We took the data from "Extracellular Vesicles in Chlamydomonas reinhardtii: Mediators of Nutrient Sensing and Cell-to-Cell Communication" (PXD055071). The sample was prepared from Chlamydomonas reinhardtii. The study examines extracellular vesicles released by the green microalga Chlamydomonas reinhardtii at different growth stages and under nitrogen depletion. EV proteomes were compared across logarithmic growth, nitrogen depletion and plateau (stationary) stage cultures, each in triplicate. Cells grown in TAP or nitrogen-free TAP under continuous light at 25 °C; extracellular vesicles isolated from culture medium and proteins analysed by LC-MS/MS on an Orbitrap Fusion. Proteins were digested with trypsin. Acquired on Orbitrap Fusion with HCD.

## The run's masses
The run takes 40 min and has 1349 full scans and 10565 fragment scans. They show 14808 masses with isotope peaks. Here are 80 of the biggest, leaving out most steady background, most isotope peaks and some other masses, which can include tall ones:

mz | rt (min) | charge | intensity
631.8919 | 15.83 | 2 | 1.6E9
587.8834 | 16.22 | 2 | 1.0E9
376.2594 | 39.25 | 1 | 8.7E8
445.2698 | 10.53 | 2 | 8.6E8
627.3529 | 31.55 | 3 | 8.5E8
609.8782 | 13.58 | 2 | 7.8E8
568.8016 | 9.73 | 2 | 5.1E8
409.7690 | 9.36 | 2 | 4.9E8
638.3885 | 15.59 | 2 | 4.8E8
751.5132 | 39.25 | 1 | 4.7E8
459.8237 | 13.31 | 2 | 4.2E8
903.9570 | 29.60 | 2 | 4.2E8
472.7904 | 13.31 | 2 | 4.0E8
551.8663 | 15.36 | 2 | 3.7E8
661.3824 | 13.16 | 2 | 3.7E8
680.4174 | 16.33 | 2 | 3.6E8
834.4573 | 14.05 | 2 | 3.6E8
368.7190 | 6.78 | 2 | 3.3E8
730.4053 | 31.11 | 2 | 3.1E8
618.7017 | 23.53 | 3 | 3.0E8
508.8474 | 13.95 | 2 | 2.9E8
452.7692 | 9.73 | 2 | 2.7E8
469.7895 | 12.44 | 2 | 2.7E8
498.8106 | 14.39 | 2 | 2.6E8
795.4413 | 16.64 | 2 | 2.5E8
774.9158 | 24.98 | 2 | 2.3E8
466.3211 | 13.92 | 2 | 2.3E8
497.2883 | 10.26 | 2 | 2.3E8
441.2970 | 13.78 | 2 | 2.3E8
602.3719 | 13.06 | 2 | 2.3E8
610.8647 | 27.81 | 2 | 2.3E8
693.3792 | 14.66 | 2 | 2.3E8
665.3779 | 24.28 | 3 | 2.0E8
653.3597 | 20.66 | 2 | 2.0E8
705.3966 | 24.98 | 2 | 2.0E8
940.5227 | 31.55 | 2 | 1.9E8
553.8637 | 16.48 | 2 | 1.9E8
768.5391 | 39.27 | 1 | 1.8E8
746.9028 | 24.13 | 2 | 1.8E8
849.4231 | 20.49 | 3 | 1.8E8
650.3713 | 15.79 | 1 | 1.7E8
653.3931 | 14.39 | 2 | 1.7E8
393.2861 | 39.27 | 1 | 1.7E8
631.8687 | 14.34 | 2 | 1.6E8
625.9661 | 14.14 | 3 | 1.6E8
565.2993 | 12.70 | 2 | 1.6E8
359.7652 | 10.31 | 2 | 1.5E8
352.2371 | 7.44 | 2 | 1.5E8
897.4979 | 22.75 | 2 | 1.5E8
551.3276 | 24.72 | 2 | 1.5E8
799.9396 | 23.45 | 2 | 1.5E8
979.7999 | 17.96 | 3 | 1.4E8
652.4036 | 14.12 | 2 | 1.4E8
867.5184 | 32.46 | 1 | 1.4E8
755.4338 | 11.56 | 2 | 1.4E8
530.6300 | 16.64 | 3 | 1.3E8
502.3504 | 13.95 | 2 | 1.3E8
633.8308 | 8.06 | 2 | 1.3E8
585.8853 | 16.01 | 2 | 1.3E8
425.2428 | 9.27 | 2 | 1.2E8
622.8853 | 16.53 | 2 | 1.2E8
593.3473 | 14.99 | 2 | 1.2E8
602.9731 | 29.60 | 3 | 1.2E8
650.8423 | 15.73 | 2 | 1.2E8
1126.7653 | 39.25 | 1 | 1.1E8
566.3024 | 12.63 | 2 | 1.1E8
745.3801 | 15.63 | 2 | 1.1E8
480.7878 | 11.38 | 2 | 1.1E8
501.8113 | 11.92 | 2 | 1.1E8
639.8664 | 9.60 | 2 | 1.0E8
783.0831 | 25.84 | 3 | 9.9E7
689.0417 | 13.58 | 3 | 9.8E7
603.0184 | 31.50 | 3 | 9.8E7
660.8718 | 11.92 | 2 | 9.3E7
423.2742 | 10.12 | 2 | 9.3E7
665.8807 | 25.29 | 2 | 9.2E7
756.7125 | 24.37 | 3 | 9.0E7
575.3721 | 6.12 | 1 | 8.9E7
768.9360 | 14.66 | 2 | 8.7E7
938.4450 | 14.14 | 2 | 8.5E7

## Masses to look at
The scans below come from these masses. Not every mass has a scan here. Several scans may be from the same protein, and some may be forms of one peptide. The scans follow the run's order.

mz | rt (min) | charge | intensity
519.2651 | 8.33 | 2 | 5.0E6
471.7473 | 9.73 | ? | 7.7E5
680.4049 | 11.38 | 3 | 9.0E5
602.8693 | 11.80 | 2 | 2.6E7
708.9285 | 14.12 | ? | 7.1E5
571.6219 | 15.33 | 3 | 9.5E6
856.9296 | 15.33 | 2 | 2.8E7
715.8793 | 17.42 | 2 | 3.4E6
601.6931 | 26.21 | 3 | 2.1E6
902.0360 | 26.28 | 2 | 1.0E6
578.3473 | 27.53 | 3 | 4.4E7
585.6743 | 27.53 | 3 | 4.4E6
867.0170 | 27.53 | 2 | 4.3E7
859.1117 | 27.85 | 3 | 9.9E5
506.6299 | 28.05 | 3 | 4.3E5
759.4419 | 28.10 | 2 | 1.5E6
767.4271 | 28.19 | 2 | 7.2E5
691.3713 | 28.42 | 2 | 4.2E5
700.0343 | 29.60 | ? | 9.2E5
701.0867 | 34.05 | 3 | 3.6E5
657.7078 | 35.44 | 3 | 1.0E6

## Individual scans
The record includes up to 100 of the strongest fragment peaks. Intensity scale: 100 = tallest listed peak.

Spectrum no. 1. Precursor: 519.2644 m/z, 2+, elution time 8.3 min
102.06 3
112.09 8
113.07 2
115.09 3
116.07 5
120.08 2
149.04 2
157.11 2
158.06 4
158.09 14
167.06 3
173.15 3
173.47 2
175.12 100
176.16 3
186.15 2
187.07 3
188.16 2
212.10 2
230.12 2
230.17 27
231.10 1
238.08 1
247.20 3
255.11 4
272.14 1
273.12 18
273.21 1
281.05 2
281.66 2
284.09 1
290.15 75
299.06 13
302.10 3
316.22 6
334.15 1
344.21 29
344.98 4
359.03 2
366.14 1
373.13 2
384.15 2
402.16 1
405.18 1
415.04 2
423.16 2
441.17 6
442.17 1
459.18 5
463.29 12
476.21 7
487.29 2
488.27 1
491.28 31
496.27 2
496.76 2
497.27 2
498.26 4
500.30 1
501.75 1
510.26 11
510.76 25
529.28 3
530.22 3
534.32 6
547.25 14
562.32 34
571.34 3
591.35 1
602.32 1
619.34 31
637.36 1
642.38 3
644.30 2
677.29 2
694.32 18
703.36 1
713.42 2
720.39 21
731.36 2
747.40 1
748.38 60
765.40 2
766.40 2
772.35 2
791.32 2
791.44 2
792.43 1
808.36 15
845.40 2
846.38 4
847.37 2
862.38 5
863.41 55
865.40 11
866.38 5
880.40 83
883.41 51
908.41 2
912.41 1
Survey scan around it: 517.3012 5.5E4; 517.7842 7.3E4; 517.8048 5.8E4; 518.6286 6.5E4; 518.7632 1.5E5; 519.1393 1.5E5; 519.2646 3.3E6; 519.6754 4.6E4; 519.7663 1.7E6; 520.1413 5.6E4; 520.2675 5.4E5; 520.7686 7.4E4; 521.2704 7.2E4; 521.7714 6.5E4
Candidate sequences:
* (tmt)-NFAGEDR | 0.98
Identified fragments: 175.12 [y1] | 290.15 [y2] | 476.21 [y4] | 547.25 [y5] | 694.32 [y6] | 344.21 [b1] | 491.28 [b2] | 562.32 [b3] | 619.34 [b4] | 748.38 [b5] | 863.41 [b6] | 157.11 [y1-H2O] | 158.09 [y1-NH3] | 272.14 [y2-H2O] | 273.12 [y2-NH3] | 402.16 [y3-NH3] | 459.18 [y4-NH3] | 677.29 [y6-NH3] | 602.32 [b4-NH3] | 731.36 [b5-NH3] | 845.40 [b6-H2O] | 846.38 [b6-NH3] | 316.22 [a1] | 463.29 [a2] | 534.32 [a3] | 591.35 [a4] | 720.39 [a5] | 510.26 [precursor-H2O++] | 510.76 [precursor-NH3++] | 187.07 [internal GE] | 284.09 [internal GED-H2O] | 302.10 [internal GED] | 102.06 [immonium E] | 112.09 [immonium R-NH3] | 120.08 [immonium F] | 230.17 [intact tag]

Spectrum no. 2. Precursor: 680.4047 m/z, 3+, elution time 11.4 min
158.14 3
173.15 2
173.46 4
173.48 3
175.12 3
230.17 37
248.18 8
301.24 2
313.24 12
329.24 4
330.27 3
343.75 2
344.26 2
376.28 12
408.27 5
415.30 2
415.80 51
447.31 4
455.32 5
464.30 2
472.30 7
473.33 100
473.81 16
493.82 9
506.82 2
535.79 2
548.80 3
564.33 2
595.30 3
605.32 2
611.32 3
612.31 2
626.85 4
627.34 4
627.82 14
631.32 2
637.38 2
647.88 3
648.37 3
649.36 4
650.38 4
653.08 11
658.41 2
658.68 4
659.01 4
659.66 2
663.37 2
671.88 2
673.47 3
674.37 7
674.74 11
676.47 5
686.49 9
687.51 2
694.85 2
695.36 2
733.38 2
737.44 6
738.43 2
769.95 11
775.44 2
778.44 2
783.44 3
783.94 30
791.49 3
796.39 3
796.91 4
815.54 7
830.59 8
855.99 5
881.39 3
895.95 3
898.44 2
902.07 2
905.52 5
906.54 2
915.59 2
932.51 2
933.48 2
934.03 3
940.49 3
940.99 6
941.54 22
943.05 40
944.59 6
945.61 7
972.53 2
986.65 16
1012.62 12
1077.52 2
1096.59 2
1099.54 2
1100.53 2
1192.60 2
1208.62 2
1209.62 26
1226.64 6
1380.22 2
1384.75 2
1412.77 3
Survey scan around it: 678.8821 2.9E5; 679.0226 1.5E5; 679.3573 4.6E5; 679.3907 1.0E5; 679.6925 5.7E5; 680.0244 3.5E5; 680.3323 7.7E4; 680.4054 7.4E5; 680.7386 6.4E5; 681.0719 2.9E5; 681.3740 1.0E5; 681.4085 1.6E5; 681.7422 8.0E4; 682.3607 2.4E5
Candidate sequences:
* (tmt)-VK(tmt)EQC(triox)DK(tmt)PK(tmt) | 0.90
Identified fragments: 376.28 [y1] | 473.33 [y2] | 830.59 [y3] | 415.80 [y3++] | 945.61 [y4] | 1096.59 [y5] | 548.80 [y5++] | 855.99 [y8++] | 329.24 [b1] | 686.49 [b2] | 343.75 [b2++] | 815.54 [b3] | 408.27 [b3++] | 472.30 [b4++] | 1209.62 [b6] | 783.94 [b7++] | 455.32 [y2-H2O] | 464.30 [y4-H2O++] | 1192.60 [b6-NH3] | 775.44 [b7-NH3++] | 301.24 [a1] | 674.74 [precursor-NH3+++] | 230.17 [intact tag]

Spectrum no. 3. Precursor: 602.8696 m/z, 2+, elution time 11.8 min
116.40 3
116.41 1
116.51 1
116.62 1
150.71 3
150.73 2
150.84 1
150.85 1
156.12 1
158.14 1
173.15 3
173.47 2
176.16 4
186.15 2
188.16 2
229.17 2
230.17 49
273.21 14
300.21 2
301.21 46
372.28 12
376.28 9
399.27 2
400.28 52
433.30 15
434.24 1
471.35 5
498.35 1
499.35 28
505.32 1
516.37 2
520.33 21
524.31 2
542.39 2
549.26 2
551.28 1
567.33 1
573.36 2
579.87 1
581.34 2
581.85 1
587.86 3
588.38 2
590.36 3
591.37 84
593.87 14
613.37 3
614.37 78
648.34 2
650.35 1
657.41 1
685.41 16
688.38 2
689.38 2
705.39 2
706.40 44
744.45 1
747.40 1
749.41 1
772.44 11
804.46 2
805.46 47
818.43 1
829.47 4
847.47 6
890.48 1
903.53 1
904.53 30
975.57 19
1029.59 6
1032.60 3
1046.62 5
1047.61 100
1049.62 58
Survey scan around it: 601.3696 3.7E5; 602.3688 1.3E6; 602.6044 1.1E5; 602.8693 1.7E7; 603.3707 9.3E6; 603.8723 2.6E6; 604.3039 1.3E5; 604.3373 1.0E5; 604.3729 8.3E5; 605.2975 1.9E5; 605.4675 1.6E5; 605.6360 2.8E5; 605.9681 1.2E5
Candidate sequences:
* (tmt)-AVVDASGK(tmt) | 0.98
Identified fragments: 376.28 [y1] | 433.30 [y2] | 520.33 [y3] | 591.37 [y4] | 706.40 [y5] | 805.46 [y6] | 904.53 [y7] | 301.21 [b1] | 400.28 [b2] | 499.35 [b3] | 614.37 [b4] | 685.41 [b5] | 772.44 [b6] | 829.47 [b7] | 573.36 [y4-H2O] | 688.38 [y5-H2O] | 273.21 [a1] | 372.28 [a2] | 471.35 [a3] | 657.41 [a5] | 744.45 [a6] | 593.87 [precursor-H2O++] | 230.17 [intact tag]

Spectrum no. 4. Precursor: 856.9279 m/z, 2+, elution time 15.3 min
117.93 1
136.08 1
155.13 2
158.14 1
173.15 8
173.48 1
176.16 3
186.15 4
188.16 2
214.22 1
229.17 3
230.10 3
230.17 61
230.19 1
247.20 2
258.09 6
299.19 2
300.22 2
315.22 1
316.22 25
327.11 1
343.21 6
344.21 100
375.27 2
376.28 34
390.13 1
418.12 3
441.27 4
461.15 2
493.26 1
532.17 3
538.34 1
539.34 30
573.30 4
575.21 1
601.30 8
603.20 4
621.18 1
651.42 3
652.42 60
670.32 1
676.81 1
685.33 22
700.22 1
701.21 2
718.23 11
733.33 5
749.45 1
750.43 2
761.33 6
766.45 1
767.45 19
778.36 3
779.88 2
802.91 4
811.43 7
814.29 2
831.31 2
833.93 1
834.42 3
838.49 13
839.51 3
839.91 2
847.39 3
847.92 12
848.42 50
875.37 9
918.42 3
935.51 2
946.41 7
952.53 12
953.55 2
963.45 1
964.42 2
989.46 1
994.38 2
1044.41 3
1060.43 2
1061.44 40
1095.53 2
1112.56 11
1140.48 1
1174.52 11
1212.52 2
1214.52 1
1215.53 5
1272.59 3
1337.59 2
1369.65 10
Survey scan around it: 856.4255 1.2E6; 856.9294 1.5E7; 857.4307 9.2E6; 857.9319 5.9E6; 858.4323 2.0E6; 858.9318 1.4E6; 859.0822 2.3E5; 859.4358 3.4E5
Candidate sequences:
* (tmt)-NPC(cam)C(cam)NADLYK(tmt) | 0.99
Identified fragments: 376.28 [y1] | 539.34 [y2] | 652.42 [y3] | 767.45 [y4] | 838.49 [y5] | 952.53 [y6] | 1112.56 [y7] | 1272.59 [y8] | 1369.65 [y9] | 685.33 [y9++] | 344.21 [b1] | 441.27 [b2] | 601.30 [b3] | 761.33 [b4] | 875.37 [b5] | 946.41 [b6] | 1061.44 [b7] | 1174.52 [b8] | 1337.59 [b9] | 749.45 [y4-H2O] | 750.43 [y4-NH3] | 935.51 [y6-NH3] | 1095.53 [y7-NH3] | 676.81 [y9-NH3++] | 1044.41 [b7-NH3] | 316.22 [a1] | 573.30 [a3] | 733.33 [a4] | 918.42 [a6] | 847.92 [precursor-H2O++] | 848.42 [precursor-NH3++] | 230.10 [internal PC(cam)-CO] | 258.09 [internal PC(cam)] | 418.12 [internal PC(cam)C(cam)] | 461.15 [internal C(cam)NAD] | 532.17 [internal PC(cam)C(cam)N] | 603.20 [internal PC(cam)C(cam)NA] | 718.23 [internal PC(cam)C(cam)NAD] | 136.08 [immonium Y] | 230.17 [intact tag]

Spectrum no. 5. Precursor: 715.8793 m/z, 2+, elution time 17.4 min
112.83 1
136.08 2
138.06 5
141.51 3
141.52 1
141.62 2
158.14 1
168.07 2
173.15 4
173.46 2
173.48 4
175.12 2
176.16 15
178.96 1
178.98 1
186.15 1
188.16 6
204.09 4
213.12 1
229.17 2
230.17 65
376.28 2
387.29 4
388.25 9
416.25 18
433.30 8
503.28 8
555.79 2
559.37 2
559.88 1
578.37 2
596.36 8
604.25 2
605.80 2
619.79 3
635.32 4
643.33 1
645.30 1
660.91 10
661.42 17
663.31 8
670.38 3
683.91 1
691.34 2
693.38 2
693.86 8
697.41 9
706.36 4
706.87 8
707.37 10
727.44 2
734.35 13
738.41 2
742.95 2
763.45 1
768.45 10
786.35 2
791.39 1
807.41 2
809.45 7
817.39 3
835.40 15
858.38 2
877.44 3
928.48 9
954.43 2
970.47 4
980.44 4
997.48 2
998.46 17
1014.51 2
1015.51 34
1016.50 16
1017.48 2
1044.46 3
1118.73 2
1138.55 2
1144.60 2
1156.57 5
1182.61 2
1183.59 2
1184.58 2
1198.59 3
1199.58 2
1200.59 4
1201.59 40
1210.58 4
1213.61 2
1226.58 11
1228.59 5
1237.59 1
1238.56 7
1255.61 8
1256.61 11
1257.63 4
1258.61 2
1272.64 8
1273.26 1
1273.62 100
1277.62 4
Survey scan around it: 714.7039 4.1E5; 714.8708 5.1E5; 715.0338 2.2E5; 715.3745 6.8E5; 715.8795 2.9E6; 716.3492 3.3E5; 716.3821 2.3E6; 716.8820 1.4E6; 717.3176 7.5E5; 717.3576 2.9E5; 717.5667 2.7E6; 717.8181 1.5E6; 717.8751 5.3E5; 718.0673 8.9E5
Candidate sequences: no confident match

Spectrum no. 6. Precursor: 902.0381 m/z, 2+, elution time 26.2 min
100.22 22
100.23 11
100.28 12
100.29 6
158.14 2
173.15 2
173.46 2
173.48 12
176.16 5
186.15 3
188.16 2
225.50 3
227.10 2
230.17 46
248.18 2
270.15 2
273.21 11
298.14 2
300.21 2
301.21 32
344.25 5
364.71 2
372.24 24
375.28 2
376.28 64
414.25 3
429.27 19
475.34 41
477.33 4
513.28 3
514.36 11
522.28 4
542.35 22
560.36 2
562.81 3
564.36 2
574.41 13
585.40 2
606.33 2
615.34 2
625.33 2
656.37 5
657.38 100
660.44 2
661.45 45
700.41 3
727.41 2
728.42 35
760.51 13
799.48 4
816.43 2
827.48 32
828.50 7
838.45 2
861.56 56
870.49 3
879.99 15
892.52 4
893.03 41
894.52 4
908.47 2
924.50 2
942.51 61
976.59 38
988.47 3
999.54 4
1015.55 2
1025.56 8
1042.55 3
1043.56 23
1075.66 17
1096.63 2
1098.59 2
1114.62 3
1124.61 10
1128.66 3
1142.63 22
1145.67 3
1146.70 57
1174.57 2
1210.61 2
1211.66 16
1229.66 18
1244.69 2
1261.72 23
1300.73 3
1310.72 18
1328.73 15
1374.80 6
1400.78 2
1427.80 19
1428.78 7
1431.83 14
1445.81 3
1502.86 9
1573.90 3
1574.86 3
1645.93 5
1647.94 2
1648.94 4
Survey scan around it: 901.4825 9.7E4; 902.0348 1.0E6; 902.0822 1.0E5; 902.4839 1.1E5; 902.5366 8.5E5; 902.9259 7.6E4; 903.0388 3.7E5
Candidate sequences:
* (tmt)-AAGLDAVDTVSVVK(tmt) | 0.99
Identified fragments: 376.28 [y1] | 475.34 [y2] | 574.41 [y3] | 661.45 [y4] | 760.51 [y5] | 861.56 [y6] | 976.59 [y7] | 1075.66 [y8] | 1146.70 [y9] | 1261.72 [y10] | 1374.80 [y11] | 1431.83 [y12] | 1502.86 [y13] | 301.21 [b1] | 372.24 [b2] | 429.27 [b3] | 542.35 [b4] | 657.38 [b5] | 728.42 [b6] | 827.48 [b7] | 942.51 [b8] | 1043.56 [b9] | 1142.63 [b10] | 1229.66 [b11] | 1328.73 [b12] | 1427.80 [b13] | 1244.69 [y10-NH3] | 924.50 [b8-H2O] | 1124.61 [b10-H2O] | 1211.66 [b11-H2O] | 1310.72 [b12-H2O] | 273.21 [a1] | 344.25 [a2] | 514.36 [a4] | 1300.73 [a12] | 893.03 [precursor-H2O++] | 230.17 [intact tag]

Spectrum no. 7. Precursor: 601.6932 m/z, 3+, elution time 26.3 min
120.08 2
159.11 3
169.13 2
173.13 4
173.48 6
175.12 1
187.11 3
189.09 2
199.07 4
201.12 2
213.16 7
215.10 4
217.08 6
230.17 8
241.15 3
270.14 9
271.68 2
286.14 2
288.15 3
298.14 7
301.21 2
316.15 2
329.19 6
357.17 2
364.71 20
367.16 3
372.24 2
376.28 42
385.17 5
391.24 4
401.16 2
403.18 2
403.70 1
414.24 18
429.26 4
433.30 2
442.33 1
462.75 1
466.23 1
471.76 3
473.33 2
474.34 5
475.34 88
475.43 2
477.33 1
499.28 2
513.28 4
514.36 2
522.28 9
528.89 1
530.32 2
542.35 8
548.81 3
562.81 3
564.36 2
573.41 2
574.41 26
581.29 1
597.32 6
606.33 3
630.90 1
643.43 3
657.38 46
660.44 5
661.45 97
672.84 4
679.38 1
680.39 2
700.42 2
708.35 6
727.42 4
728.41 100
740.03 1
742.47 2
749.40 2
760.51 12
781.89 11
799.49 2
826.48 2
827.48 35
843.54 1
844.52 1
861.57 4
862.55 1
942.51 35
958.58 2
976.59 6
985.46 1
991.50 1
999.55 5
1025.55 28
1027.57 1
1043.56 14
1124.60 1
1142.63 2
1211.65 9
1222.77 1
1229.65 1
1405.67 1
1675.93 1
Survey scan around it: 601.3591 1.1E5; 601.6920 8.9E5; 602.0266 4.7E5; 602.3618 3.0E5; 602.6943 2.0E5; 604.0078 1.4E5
The same neutral mass as scan 6, in a different charge state and at about the same time. The peaks in common include scan 6's b11, y1, y2, y3, y4, y5, y6 and y7.
Candidate sequences:
* (tmt)-AAGLDAVDTVSVVK(tmt) | 0.99
Identified fragments: 376.28 [y1] | 475.34 [y2] | 574.41 [y3] | 661.45 [y4] | 760.51 [y5] | 861.57 [y6] | 976.59 [y7] | 301.21 [b1] | 372.24 [b2] | 429.26 [b3] | 542.35 [b4] | 657.38 [b5] | 728.41 [b6] | 827.48 [b7] | 942.51 [b8] | 1043.56 [b9] | 1142.63 [b10] | 1229.65 [b11] | 958.58 [y7-H2O] | 1025.55 [b9-H2O] | 1211.65 [b11-H2O] | 514.36 [a4] | 700.42 [a6] | 799.49 [a7] | 159.11 [internal VS-CO] | 173.13 [internal TV-CO] | 187.11 [internal VS] | 189.09 [internal DT-CO] | 199.07 [internal DT-H2O] | 201.12 [internal TV] | 215.10 [internal VD] | 217.08 [internal DT] | 270.14 [internal TVS-H2O] | 286.14 [internal GLD] | 288.15 [internal TVS] | 298.14 [internal VDT-H2O] | 316.15 [internal VDT] | 357.17 [internal AGLD] | 401.16 [internal DAVD] | 230.17 [intact tag]

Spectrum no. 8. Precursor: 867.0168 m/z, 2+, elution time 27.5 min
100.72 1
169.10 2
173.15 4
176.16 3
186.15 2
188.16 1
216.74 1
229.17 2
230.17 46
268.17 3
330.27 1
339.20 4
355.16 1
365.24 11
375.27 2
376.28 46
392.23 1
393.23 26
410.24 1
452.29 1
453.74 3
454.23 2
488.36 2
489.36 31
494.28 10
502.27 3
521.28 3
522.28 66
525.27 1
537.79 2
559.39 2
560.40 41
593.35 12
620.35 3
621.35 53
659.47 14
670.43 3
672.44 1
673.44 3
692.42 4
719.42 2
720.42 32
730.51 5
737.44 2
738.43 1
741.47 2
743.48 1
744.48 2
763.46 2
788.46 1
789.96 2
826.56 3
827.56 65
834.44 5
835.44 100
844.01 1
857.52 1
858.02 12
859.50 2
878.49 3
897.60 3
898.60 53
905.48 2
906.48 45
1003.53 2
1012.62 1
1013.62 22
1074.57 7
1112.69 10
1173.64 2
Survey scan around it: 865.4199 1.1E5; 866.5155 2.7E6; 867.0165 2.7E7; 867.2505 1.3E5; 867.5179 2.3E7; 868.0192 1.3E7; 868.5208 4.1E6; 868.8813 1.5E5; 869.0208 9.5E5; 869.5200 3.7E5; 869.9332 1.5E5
Candidate sequences:
* (tmt)-YEVVDAPAVALK(tmt) | 0.99
Identified fragments: 376.28 [y1] | 489.36 [y2] | 560.40 [y3] | 659.47 [y4] | 730.51 [y5] | 827.56 [y6] | 898.60 [y7] | 1013.62 [y8] | 1112.69 [y9] | 393.23 [b1] | 522.28 [b2] | 621.35 [b3] | 720.42 [b4] | 835.44 [b5] | 906.48 [b6] | 1003.53 [b7] | 1074.57 [b8] | 1173.64 [b9] | 365.24 [a1] | 494.28 [a2] | 593.35 [a3] | 692.42 [a4] | 878.49 [a6] | 858.02 [precursor-H2O++] | 169.10 [internal AP] | 268.17 [internal PAV] | 339.20 [internal APAV] | 355.16 [internal DAPA] | 452.29 [internal PAVAL] | 230.17 [intact tag]

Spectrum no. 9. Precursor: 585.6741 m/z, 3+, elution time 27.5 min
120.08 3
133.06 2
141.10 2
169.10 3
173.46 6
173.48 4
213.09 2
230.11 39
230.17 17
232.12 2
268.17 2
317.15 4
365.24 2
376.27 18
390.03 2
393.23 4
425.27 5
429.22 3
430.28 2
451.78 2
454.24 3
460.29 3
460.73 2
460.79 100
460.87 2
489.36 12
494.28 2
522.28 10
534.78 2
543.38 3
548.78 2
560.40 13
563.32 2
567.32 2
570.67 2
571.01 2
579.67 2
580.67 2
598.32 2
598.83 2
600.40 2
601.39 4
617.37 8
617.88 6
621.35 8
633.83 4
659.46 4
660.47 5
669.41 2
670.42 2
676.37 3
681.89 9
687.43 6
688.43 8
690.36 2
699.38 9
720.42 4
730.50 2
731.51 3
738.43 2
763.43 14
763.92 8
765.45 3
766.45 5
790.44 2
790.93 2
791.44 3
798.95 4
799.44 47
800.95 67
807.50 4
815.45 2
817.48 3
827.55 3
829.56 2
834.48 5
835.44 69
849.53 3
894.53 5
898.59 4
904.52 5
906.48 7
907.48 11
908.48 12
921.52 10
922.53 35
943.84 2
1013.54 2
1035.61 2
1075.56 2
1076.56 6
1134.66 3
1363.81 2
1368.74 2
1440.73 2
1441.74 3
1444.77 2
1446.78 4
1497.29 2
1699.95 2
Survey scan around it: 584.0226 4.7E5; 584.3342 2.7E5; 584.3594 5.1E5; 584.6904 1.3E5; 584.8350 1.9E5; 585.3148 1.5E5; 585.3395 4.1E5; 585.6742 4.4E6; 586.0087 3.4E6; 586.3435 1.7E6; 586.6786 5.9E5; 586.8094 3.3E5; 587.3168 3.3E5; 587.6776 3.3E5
Candidate sequences: none found

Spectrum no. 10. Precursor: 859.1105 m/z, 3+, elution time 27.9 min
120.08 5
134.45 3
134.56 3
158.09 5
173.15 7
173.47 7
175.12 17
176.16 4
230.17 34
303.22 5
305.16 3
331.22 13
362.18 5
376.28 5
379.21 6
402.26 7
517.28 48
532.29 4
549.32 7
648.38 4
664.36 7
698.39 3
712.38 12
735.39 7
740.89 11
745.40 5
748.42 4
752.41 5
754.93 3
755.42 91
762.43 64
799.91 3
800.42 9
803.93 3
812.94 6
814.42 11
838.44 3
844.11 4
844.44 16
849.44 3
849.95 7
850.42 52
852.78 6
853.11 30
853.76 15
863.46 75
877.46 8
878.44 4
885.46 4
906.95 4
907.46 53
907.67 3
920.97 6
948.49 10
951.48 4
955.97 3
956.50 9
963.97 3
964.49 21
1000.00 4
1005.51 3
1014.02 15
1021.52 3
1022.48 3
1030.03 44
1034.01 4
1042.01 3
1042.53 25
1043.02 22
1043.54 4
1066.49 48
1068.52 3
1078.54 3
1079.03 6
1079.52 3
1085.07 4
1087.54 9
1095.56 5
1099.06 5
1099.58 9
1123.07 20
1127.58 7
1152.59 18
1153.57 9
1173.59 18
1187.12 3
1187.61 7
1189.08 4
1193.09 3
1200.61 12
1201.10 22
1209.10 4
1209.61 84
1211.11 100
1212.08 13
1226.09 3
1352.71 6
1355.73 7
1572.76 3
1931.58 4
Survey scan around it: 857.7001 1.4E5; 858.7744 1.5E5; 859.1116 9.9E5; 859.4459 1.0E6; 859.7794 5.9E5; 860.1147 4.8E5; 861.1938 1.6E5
Candidate sequences:
* (tmt)-TADFADTDK(tmt)GFADNVGIGFR | 0.99
Identified fragments: 175.12 [y1] | 379.21 [y3] | 549.32 [y5] | 648.38 [y6] | 762.43 [y7] | 877.46 [y8] | 948.49 [y9] | 1095.56 [y10] | 1152.59 [y11] | 755.42 [y12++] | 812.94 [y13++] | 863.46 [y14++] | 920.97 [y15++] | 956.50 [y16++] | 1030.03 [y17++] | 1087.54 [y18++] | 1123.07 [y19++] | 331.22 [b1] | 402.26 [b2] | 517.28 [b3] | 664.36 [b4] | 735.39 [b5] | 850.42 [b6] | 951.48 [b7] | 1066.49 [b8] | 712.38 [b9++] | 740.89 [b10++] | 814.42 [b11++] | 849.95 [b12++] | 907.46 [b13++] | 964.49 [b14++] | 1014.02 [b15++] | 1042.53 [b16++] | 1099.06 [b17++] | 1127.58 [b18++] | 1201.10 [b19++] | 158.09 [y1-NH3] | 305.16 [y2-NH3] | 362.18 [y3-NH3] | 532.29 [y5-NH3] | 745.40 [y7-NH3] | 1078.54 [y10-NH3] | 803.93 [y13-H2O++] | 1021.52 [y17-NH3++] | 1079.03 [y18-NH3++] | 955.97 [b14-NH3++] | 1005.51 [b15-NH3++] | 1034.01 [b16-NH3++] | 303.22 [a1] | 853.11 [precursor-H2O+++] | 120.08 [immonium F] | 230.17 [intact tag]

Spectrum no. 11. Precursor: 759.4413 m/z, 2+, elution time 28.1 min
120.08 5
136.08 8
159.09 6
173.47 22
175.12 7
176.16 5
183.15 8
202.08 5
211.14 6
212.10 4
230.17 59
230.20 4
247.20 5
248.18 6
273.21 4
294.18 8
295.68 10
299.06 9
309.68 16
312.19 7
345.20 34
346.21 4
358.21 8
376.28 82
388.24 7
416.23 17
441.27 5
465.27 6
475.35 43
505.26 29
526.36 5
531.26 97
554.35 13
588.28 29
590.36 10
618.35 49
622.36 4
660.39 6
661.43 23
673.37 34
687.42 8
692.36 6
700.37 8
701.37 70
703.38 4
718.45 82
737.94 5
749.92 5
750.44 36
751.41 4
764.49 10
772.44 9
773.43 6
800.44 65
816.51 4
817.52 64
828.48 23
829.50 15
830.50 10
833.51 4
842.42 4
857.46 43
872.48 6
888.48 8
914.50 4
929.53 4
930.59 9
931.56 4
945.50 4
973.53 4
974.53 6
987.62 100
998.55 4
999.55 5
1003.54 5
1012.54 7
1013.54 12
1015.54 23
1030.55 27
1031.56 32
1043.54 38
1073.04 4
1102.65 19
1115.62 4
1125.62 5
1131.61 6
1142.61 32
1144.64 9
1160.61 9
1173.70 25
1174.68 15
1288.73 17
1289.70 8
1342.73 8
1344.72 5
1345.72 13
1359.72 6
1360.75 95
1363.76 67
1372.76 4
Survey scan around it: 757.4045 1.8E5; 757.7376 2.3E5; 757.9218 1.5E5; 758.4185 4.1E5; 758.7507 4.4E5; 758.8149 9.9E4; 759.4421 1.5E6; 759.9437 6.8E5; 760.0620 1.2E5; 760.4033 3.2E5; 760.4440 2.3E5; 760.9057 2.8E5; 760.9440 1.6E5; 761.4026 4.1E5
Candidate sequences:
* (tmt)-DADGIVGWVK(tmt) | 0.99
Identified fragments: 376.28 [y1] | 475.35 [y2] | 661.43 [y3] | 718.45 [y4] | 817.52 [y5] | 930.59 [y6] | 987.62 [y7] | 1102.65 [y8] | 1173.70 [y9] | 345.20 [b1] | 416.23 [b2] | 531.26 [b3] | 588.28 [b4] | 701.37 [b5] | 800.44 [b6] | 857.46 [b7] | 1043.54 [b8] | 1142.61 [b9] | 388.24 [a2] | 673.37 [a5] | 772.44 [a6] | 1015.54 [a8] | 750.44 [precursor-H2O++] | 159.09 [immonium W] | 230.17 [intact tag]

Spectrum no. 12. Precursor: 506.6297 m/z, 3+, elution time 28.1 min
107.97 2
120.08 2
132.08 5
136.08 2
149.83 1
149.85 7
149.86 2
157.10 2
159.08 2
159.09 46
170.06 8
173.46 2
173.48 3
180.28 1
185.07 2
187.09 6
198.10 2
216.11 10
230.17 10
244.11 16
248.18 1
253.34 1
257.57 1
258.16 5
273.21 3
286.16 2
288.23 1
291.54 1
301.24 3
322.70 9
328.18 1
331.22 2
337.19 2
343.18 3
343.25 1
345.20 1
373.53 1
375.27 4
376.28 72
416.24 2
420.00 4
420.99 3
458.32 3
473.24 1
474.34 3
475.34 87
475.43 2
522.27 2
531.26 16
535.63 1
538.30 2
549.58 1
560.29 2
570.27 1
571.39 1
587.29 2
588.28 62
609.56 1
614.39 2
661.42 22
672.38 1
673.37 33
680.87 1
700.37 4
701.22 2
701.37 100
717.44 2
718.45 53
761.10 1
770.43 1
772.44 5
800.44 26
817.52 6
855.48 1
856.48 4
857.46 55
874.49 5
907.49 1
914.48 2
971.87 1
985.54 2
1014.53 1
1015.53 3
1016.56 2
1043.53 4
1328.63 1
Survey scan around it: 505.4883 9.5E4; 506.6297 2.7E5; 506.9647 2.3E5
Same neutral mass as scan 11, in a different charge state and at about the same time. The peaks in common include that scan's b6, b7, b8, y1, y2, y3, y4 and y5.
Candidate sequences:
* (tmt)-DADGIVGWVK(tmt) | 0.99
Identified fragments: 376.28 [y1] | 475.34 [y2] | 661.42 [y3] | 331.22 [y3++] | 718.45 [y4] | 817.52 [y5] | 345.20 [b1] | 416.24 [b2] | 531.26 [b3] | 588.28 [b4] | 701.37 [b5] | 800.44 [b6] | 857.46 [b7] | 1043.53 [b8] | 458.32 [y2-NH3] | 322.70 [y3-NH3++] | 570.27 [b4-H2O] | 560.29 [a4] | 673.37 [a5] | 772.44 [a6] | 157.10 [internal VG] | 216.11 [internal GW-CO] | 244.11 [internal GW] | 258.16 [internal WV-CO] | 286.16 [internal WV] | 343.18 [internal VGW] | 159.09 [immonium W] | 230.17 [intact tag]

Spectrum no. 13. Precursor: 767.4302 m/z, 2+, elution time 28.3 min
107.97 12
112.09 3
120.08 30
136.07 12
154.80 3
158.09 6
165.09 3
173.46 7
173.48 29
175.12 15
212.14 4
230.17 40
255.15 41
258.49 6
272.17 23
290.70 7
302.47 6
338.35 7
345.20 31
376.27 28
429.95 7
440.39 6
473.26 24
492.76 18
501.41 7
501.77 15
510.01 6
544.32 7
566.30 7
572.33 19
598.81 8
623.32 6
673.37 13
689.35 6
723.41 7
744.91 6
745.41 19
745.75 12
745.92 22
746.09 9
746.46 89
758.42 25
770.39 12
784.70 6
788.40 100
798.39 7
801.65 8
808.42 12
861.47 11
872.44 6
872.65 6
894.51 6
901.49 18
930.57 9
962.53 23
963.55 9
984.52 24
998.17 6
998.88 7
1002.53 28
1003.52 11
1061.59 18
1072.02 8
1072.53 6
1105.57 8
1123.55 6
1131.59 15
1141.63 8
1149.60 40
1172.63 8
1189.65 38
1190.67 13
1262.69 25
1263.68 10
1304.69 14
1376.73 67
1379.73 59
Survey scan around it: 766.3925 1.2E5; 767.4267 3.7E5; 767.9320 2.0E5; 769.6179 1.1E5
Candidate sequences:
* (tmt)-DQVTDLTFLPR | 0.99
Identified fragments: 175.12 [y1] | 272.17 [y2] | 746.46 [y6] | 861.47 [y7] | 962.53 [y8] | 1061.59 [y9] | 1189.65 [y10] | 345.20 [b1] | 473.26 [b2] | 572.33 [b3] | 673.37 [b4] | 788.40 [b5] | 901.49 [b6] | 1002.53 [b7] | 1149.60 [b8] | 1262.69 [b9] | 158.09 [y1-NH3] | 255.15 [y2-NH3] | 1172.63 [y10-NH3] | 770.39 [b5-H2O] | 984.52 [b7-H2O] | 1131.59 [b8-H2O] | 544.32 [a3] | 758.42 [precursor-H2O++] | 112.09 [immonium R-NH3] | 120.08 [immonium F] | 230.17 [intact tag]

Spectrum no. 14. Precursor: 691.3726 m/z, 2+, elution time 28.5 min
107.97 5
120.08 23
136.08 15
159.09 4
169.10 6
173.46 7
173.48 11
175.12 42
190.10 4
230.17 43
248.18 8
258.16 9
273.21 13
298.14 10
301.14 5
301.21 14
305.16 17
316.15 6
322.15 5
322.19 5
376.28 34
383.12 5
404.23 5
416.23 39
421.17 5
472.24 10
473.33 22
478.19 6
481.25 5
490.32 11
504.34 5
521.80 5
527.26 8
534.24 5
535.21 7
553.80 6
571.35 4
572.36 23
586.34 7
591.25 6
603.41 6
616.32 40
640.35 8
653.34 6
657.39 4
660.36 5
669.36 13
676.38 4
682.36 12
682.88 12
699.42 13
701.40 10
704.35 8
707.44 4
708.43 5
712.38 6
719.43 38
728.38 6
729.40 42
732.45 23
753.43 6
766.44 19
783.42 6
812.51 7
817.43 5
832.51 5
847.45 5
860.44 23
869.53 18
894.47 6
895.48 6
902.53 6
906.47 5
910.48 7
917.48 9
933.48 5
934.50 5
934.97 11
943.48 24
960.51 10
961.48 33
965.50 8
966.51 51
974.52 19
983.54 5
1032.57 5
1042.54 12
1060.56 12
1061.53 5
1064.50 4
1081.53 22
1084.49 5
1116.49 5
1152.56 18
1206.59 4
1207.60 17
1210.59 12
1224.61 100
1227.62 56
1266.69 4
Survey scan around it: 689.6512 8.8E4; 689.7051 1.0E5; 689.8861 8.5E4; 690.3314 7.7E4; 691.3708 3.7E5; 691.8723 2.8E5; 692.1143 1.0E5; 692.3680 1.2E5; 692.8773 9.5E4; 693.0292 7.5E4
Candidate sequences:
* (tmt)-ADAEIMTVFR | 0.99
Identified fragments: 175.12 [y1] | 322.19 [y2] | 653.34 [y5] | 766.44 [y6] | 895.48 [y7] | 966.51 [y8] | 1081.53 [y9] | 301.21 [b1] | 416.23 [b2] | 616.32 [b4] | 729.40 [b5] | 860.44 [b6] | 961.48 [b7] | 1060.56 [b8] | 1207.60 [b9] | 305.16 [y2-NH3] | 404.23 [y3-NH3] | 1064.50 [y9-NH3] | 943.48 [b7-H2O] | 1042.54 [b8-H2O] | 273.21 [a1] | 701.40 [a5] | 682.36 [precursor-H2O++] | 120.08 [immonium F] | 230.17 [intact tag]

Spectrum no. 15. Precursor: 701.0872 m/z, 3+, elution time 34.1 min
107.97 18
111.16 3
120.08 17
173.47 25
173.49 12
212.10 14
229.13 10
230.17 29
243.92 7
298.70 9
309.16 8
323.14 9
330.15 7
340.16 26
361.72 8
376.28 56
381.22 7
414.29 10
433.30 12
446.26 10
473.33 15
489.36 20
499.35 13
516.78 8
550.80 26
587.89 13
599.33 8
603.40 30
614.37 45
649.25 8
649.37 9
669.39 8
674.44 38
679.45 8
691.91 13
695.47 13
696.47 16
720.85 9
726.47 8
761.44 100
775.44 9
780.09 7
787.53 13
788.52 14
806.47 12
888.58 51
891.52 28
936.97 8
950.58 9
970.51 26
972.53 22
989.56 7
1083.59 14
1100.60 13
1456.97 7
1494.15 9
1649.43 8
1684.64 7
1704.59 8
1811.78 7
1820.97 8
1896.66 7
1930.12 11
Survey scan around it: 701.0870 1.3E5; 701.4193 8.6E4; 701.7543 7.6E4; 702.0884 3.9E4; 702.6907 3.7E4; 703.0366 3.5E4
Candidate sequences:
* (tmt)-ALAEFPNQITLANLK(tmt) | 0.99
Identified fragments: 376.28 [y1] | 489.36 [y2] | 603.40 [y3] | 674.44 [y4] | 787.53 [y5] | 888.58 [y6] | 414.29 [b2] | 614.37 [b4] | 761.44 [b5] | 972.53 [b7] | 1100.60 [b8] | 212.10 [internal PN] | 340.16 [internal PNQ] | 120.08 [immonium F] | 230.17 [intact tag]

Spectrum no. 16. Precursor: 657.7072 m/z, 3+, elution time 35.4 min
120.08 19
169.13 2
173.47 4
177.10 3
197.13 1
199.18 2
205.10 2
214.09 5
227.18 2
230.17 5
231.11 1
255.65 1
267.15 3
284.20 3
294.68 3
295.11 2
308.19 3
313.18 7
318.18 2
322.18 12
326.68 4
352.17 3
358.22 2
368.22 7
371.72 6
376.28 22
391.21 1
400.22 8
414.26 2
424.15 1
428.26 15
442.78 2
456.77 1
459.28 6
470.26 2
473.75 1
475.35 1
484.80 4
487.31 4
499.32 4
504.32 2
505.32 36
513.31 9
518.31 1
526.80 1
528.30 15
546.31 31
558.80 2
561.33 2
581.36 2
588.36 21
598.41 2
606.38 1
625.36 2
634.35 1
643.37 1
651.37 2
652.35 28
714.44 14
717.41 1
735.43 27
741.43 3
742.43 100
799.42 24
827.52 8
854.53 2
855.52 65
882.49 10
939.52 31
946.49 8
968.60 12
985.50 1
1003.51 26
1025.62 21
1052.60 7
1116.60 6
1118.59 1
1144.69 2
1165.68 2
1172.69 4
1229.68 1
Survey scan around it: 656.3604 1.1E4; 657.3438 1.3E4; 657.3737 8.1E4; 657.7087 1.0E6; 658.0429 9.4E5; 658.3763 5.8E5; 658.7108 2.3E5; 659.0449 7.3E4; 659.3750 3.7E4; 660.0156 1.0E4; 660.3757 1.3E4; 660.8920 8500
Candidate sequences:
* (tmt)-GATSPVLLGFFM(ox)EK(tmt) | 0.99
Identified fragments: 376.28 [y1] | 505.32 [y2] | 652.35 [y3] | 326.68 [y3++] | 799.42 [y4] | 400.22 [y4++] | 946.49 [y5] | 473.75 [y5++] | 1003.51 [y6] | 1116.60 [y7] | 558.80 [y7++] | 1229.68 [y8] | 459.28 [b3] | 546.31 [b4] | 643.37 [b5] | 742.43 [b6] | 855.52 [b7] | 968.60 [b8] | 1025.62 [b9] | 1172.69 [b10] | 487.31 [y2-H2O] | 588.36 [y3-CH4SO] | 634.35 [y3-H2O] | 294.68 [y3-CH4SO++] | 735.43 [y4-CH4SO] | 368.22 [y4-CH4SO++] | 391.21 [y4-H2O++] | 882.49 [y5-CH4SO] | 939.52 [y6-CH4SO] | 985.50 [y6-H2O] | 1052.60 [y7-CH4SO] | 526.80 [y7-CH4SO++] | 1165.68 [y8-CH4SO] | 528.30 [b4-H2O] | 625.36 [b5-H2O] | 518.31 [a4] | 714.44 [a6] | 827.52 [a7] | 1144.69 [a10] | 169.13 [internal PV-CO] | 177.10 [internal GF-CO] | 197.13 [internal PV] | 199.18 [internal LL-CO] | 205.10 [internal GF] | 227.18 [internal LL] | 284.20 [internal LLG] | 295.11 [internal FM(ox)] | 352.17 [internal GFF] | 424.15 [internal FM(ox)E] | 120.08 [immonium F] | 230.17 [intact tag]

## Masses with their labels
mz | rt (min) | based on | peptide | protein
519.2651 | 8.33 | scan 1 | (tmt)-NFAGEDR | PDI
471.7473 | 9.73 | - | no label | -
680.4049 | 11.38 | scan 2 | (tmt)-VK(tmt)EQC(triox)DK(tmt)PK(tmt) | Pherophorin domain-containing protein (A0A2K3D2V8)
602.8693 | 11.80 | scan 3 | (tmt)-AVVDASGK(tmt) | Pherophorin domain-containing protein (A0A2K3D2V8)
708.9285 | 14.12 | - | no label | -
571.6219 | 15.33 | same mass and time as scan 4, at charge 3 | (tmt)-NPC(cam)C(cam)NADLYK(tmt) | Pherophorin domain-containing protein (A0A2K3D2V8)
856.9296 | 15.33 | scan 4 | (tmt)-NPC(cam)C(cam)NADLYK(tmt) | Pherophorin domain-containing protein (A0A2K3D2V8)
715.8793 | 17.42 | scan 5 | no label | -
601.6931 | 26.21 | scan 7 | (tmt)-AAGLDAVDTVSVVK(tmt) | PDI
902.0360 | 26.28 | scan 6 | (tmt)-AAGLDAVDTVSVVK(tmt) | PDI
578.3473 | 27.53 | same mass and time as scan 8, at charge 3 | (tmt)-YEVVDAPAVALK(tmt) | Pherophorin domain-containing protein (A0A2K3D2V8)
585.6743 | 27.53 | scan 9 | no label | -
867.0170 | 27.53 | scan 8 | (tmt)-YEVVDAPAVALK(tmt) | Pherophorin domain-containing protein (A0A2K3D2V8)
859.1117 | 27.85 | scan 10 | (tmt)-TADFADTDK(tmt)GFADNVGIGFR | Crossover junction endonuclease MUS81-like HHH domain-containing protein (A0A2K3DDZ0)
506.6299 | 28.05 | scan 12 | (tmt)-DADGIVGWVK(tmt) | PDI
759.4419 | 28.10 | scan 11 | (tmt)-DADGIVGWVK(tmt) | PDI
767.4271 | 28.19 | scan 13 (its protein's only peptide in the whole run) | (tmt)-DQVTDLTFLPR | Small-subunit processome Utp12 domain-containing protein (A0A2K3DAC8) (rests on one peptide)
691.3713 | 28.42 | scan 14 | (tmt)-ADAEIMTVFR | PDI
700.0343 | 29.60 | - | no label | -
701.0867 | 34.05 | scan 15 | (tmt)-ALAEFPNQITLANLK(tmt) | Crossover junction endonuclease MUS81-like HHH domain-containing protein (A0A2K3DDZ0)
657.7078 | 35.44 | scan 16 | (tmt)-GATSPVLLGFFM(ox)EK(tmt) | PDI

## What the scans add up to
- Scans 1, 6, 7, 11, 12, 14 and 16: 5 peptides of Protein disulfide-isomerase (PDI, O48949). These scans cover residues 144-153, 218-238, 295-304 and 337-350 of its 532 residues.
- Scans 2, 3, 4 and 8: 4 peptides of Pherophorin domain-containing protein (CHLRE_12g506750v5, A0A2K3D2V8). These scans cover residues 41-52, 62-80 and 427-434 of its 517 residues.
- Scans 10 and 15: 2 peptides of Crossover junction endonuclease MUS81-like HHH domain-containing protein (CHLRE_09g388726v5, A0A2K3DDZ0). These scans cover residues 213-232 and 300-314 of its 370 residues.